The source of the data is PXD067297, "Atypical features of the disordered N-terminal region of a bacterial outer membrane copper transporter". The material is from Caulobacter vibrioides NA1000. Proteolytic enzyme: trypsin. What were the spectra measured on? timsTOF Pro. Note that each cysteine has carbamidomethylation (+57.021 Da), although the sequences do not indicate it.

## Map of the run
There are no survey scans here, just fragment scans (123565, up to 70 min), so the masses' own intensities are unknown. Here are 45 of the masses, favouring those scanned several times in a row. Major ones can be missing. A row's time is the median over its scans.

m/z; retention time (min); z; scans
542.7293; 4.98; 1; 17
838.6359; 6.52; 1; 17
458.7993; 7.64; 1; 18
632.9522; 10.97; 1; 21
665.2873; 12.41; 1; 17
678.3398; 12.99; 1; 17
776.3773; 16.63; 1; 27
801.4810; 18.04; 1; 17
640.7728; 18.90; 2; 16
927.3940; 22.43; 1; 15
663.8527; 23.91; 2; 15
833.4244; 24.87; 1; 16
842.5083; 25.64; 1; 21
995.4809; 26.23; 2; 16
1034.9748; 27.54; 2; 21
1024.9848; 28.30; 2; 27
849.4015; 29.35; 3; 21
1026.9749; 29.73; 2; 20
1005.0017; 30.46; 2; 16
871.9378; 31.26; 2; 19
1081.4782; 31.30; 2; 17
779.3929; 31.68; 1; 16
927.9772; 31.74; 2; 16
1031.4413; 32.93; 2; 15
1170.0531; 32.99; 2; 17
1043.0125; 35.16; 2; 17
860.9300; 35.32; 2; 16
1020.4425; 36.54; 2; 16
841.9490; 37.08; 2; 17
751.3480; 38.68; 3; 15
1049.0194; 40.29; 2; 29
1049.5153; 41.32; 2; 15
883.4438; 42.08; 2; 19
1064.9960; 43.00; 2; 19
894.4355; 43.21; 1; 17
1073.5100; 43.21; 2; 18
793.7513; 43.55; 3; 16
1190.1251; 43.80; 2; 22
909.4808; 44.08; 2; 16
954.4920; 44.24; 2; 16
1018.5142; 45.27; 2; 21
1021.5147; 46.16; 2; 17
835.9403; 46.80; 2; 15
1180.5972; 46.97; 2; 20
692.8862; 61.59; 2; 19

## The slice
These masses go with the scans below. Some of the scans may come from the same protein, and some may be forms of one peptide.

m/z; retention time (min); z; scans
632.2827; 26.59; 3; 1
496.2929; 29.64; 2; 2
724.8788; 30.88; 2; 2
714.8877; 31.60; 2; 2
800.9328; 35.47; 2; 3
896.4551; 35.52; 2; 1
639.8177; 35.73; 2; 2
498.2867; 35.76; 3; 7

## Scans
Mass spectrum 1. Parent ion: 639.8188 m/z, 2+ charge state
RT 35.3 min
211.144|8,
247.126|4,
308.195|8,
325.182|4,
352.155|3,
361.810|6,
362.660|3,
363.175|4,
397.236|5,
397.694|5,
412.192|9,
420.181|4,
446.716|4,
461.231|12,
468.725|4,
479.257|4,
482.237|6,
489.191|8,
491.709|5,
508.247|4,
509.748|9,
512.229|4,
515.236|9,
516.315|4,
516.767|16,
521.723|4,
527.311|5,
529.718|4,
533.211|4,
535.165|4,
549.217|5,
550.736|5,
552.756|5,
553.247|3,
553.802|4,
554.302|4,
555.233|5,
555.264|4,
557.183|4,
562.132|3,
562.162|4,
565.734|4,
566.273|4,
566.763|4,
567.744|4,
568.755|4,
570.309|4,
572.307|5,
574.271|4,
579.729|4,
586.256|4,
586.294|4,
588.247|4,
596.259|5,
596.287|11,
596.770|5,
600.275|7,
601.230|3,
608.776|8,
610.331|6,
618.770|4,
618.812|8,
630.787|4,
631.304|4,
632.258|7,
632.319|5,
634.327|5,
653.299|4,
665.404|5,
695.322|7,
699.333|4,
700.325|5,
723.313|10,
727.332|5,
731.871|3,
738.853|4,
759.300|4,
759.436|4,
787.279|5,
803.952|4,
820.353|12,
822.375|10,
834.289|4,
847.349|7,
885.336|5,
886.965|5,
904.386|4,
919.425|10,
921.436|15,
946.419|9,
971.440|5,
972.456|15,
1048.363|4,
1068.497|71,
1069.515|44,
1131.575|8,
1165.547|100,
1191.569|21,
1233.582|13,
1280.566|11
Matches:
#1 LPPPFEDHVVE | 95%
Source protein: Ribosomal-protein-alanine acetyltransferase (CCNA_00329, A0A0H3C6J1)
What each peak is: 211.14 = b2+, 247.13 = y2+, 308.20 = b3+, 516.77 = b9++, 574.27 = y10-H2O++, 631.30 = p-NH3++, 727.33 = y6+, 971.44 = y8+, 1068.50 = y9+, 1131.58 = b10+, 1165.55 = y10+

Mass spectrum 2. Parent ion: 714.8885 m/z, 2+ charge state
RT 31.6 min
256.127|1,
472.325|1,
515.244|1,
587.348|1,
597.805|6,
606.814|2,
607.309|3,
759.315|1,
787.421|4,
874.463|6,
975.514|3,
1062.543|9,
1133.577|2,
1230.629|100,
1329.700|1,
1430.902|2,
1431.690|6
Matches:
#1 VVPASTSAEDILAR | 99%
Source protein: Carbamoyl phosphate synthase small chain (carA, Q9A4J7)
What each peak is: 256.13 = internal PAS, 472.33 = y4+, 515.24 = internal PASTSA, 587.35 = y5+, 606.81 = y12-H2O++, 607.31 = y12-NH3++, 787.42 = y7+, 874.46 = y8+, 975.51 = y9+, 1062.54 = y10+, 1133.58 = y11+, 1230.63 = y12+, 1329.70 = y13+

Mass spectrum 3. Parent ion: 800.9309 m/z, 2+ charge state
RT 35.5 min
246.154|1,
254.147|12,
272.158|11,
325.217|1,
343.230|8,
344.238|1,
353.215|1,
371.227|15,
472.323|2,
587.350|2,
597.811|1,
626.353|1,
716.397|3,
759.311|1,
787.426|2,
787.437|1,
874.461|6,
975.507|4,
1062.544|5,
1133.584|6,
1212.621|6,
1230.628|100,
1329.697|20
Against scan 2, this peptide measures about 172.08 Da heavier. Recurring here: that scan's y5+, y7+, y8+, y9+, y10+, y11+, y12+ and y13+.
Matches:
#1 ATVVPASTSAEDILAR | 99%
Source protein: Carbamoyl phosphate synthase small chain (carA, Q9A4J7)
What each peak is: 246.15 = y2+, 254.15 = b3-H2O+, 272.16 = b3+, 343.23 = a4+, 353.22 = b4-H2O+, 371.23 = b4+, 472.32 = y4+, 587.35 = y5+, 626.35 = b7+, 716.40 = y6+, 787.43 = y7+, 874.46 = y8+, 975.51 = y9+, 1062.54 = y10+, 1133.58 = y11+, 1212.62 = y12-H2O+, 1230.63 = y12+, 1329.70 = y13+

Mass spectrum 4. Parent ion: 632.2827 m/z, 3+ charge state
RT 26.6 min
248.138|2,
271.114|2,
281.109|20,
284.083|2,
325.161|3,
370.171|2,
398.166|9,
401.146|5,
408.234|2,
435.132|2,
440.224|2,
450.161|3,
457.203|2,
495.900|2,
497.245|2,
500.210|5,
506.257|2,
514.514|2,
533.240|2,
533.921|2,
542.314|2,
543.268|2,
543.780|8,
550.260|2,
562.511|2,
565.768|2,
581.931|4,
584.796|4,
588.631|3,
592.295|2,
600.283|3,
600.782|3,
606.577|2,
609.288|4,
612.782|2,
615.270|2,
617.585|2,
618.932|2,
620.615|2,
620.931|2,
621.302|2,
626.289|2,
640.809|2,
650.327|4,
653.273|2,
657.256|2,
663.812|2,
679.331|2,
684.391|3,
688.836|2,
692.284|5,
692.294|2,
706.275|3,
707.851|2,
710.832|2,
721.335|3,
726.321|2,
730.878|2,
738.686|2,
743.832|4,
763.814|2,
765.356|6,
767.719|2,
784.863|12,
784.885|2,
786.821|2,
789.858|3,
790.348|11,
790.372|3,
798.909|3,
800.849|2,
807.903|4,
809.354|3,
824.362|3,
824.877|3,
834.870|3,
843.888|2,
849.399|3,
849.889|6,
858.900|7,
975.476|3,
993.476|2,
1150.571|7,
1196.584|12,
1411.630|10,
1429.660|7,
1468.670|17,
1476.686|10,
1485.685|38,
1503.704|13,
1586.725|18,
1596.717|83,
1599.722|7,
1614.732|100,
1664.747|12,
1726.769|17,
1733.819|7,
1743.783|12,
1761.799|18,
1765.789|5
Matches:
#1 ETGMPHGVIAHSPDGQFD | 99%
Source protein: Carbamoyl phosphate synthase small chain (carA, Q9A4J7)
What each peak is: 281.11 = y2+, 398.17 = internal PDGQ, 401.15 = b4-H2O+, 497.25 = b10++, 565.77 = b11++, 600.28 = b12-H2O++, 600.78 = b12-H2O++ isotope, 609.29 = b12++, 612.78 = y12-H2O++, 626.29 = p-H2O+++, 653.27 = b6+, 692.28 = b7-H2O+, 743.83 = b15++, 809.35 = b8+, 824.36 = y16-NH3++, 975.48 = b10-H2O+, 993.48 = b10+, 1411.63 = b14-H2O+, 1429.66 = b14+, 1468.67 = b15-H2O+, 1476.69 = y14+, 1586.73 = a16+, 1596.72 = b16-H2O+, 1614.73 = b16+, 1664.75 = y16+, 1743.78 = b17-H2O+, 1761.80 = b17+, 1765.79 = y17+

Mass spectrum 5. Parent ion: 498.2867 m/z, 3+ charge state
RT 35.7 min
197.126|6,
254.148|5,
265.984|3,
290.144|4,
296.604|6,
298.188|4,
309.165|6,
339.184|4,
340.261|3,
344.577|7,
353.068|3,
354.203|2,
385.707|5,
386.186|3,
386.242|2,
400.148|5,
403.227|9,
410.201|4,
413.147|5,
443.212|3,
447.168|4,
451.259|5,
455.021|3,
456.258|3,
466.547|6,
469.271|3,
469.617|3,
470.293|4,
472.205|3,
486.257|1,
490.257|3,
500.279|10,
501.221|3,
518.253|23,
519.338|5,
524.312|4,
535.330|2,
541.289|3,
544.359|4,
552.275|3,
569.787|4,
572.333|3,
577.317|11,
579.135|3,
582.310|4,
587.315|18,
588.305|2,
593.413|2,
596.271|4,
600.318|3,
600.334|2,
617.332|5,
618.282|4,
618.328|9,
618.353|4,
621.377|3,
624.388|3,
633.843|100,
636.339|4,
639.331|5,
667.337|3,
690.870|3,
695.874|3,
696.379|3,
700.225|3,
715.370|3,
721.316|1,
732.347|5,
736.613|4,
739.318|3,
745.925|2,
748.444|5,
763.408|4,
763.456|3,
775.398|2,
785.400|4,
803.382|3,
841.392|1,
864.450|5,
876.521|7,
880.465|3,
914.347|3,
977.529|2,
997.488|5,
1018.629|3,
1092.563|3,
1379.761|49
Matches:
#1 LILRPPADVDLDR | 99%
Source protein: Ribosomal-protein-alanine acetyltransferase (CCNA_00329, A0A0H3C6J1)
What each peak is: 290.14 = y2+, 309.17 = y5++, 340.26 = b3+, 403.23 = y3+, 443.21 = internal DVDL, 501.22 = y4-NH3+, 518.25 = y4+, 593.41 = b5+, 617.33 = y5+, 633.84 = y11++, 732.35 = y6+, 803.38 = y7+, 876.52 = b8+, 997.49 = y9+, 1379.76 = y12+

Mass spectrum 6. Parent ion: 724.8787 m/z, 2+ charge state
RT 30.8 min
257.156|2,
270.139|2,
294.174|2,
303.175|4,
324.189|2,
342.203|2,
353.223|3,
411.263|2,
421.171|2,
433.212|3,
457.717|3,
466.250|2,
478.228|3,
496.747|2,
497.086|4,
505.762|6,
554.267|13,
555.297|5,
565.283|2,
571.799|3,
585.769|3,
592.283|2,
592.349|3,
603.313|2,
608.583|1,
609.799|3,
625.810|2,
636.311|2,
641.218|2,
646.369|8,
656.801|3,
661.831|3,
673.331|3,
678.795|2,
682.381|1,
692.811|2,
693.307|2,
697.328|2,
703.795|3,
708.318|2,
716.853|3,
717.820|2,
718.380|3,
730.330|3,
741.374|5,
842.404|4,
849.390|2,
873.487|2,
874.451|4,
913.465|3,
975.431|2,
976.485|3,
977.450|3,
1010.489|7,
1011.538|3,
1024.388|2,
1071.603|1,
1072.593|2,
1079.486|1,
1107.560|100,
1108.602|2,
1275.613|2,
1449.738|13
Matches:
#1 IVEPPATQFYGAR | 99%
Source protein: Glyoxalase family protein (CCNA_01338, A0A0H3C7N5)
What each peak is: 303.18 = y3+, 324.19 = b3-H2O+, 342.20 = b3+, 466.25 = y4+, 496.75 = y9-H2O++, 505.76 = y9++, 609.80 = y11-H2O++, 741.37 = y6+, 842.40 = y7+, 913.47 = y8+, 1010.49 = y9+, 1107.56 = y10+

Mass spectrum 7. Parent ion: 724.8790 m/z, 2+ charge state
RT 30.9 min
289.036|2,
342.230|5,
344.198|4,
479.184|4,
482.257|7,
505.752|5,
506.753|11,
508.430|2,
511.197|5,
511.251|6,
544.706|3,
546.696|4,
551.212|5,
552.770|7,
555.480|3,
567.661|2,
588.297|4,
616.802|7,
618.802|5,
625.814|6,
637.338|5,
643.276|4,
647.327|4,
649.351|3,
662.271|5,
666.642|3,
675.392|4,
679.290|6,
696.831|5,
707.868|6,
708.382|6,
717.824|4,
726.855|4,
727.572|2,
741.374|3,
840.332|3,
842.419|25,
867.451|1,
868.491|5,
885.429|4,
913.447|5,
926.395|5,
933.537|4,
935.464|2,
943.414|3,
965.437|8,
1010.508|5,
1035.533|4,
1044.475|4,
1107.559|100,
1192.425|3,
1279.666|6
The same precursor as scan 6 and at about the same time. Recurring here: scan 6's y6+, y7+, y8+, y9+, y9++ and y10+.
Matches:
#1 IVEPPATQFYGAR | 99%
Source protein: Glyoxalase family protein (CCNA_01338, A0A0H3C7N5)
What each peak is: 505.75 = y9++, 618.80 = y11++, 708.38 = b7+, 741.37 = y6+, 842.42 = y7+, 913.45 = y8+, 1010.51 = y9+, 1107.56 = y10+

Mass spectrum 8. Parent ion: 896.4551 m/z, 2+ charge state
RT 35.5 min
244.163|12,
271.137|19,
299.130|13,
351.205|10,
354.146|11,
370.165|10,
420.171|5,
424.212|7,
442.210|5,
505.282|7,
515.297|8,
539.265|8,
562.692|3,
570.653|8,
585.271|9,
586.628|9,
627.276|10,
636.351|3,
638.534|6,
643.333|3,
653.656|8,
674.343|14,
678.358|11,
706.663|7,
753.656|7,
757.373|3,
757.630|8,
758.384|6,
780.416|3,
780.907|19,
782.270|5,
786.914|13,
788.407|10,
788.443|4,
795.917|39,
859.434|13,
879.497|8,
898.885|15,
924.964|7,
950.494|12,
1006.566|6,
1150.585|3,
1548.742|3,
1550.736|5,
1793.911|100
Matches:
#1 SNPACLISAVTYRDPK | 60%
Source protein: Glyoxalase family protein (CCNA_01338, A0A0H3C7N5), if the peptide is right
What each peak is: 244.16 = y2+, 271.14 = a3+, 299.13 = b3+, 442.21 = internal PACL, 515.30 = y4+, 678.36 = y5+, 786.91 = y14-H2O++, 795.92 = y14++, 1548.74 = b14+

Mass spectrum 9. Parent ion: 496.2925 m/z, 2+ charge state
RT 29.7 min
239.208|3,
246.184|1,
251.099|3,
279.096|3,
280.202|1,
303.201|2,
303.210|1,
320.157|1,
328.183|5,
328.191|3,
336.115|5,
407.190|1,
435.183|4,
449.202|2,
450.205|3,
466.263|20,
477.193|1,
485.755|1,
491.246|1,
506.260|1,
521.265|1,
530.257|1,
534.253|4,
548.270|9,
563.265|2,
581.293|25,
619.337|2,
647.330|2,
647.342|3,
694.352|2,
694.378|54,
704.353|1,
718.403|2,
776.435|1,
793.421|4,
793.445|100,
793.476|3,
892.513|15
Matches:
#1 VVVIDYGVK | 99%
Source protein: Carbamoyl phosphate synthase small chain (carA, Q9A4J7)
What each peak is: 246.18 = y2+, 279.10 = internal DY, 280.20 = b3-H2O+, 303.20 = y3+, 449.20 = internal IDYG, 466.26 = y4+, 491.25 = internal VIDY, 581.29 = y5+, 694.38 = y6+, 793.45 = y7+, 892.51 = y8+

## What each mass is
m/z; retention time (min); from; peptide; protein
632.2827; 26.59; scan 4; ETGMPHGVIAHSPDGQFD; carA
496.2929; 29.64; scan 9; VVVIDYGVK; carA
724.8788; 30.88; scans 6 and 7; IVEPPATQFYGAR; Glyoxalase family protein (A0A0H3C7N5)
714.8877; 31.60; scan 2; VVPASTSAEDILAR; carA
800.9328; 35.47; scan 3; ATVVPASTSAEDILAR; carA
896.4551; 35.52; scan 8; SNPACLISAVTYRDPK (uncertain); Glyoxalase family protein (A0A0H3C7N5), if the peptide is right
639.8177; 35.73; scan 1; LPPPFEDHVVE; Ribosomal-protein-alanine acetyltransferase (A0A0H3C6J1)
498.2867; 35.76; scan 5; LILRPPADVDLDR; Ribosomal-protein-alanine acetyltransferase (A0A0H3C6J1)

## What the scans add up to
- Scans 1 and 5: 2 peptides of Ribosomal-protein-alanine acetyltransferase (CCNA_00329, A0A0H3C6J1). These scans cover residues 14-26 and 157-167 of its 182 residues.
- Scans 2, 3, 4 and 9: 4 peptides of Carbamoyl phosphate synthase small chain (carA, Q9A4J7). These scans cover residues 134-151, 203-211 and 225-240 of its 388 residues.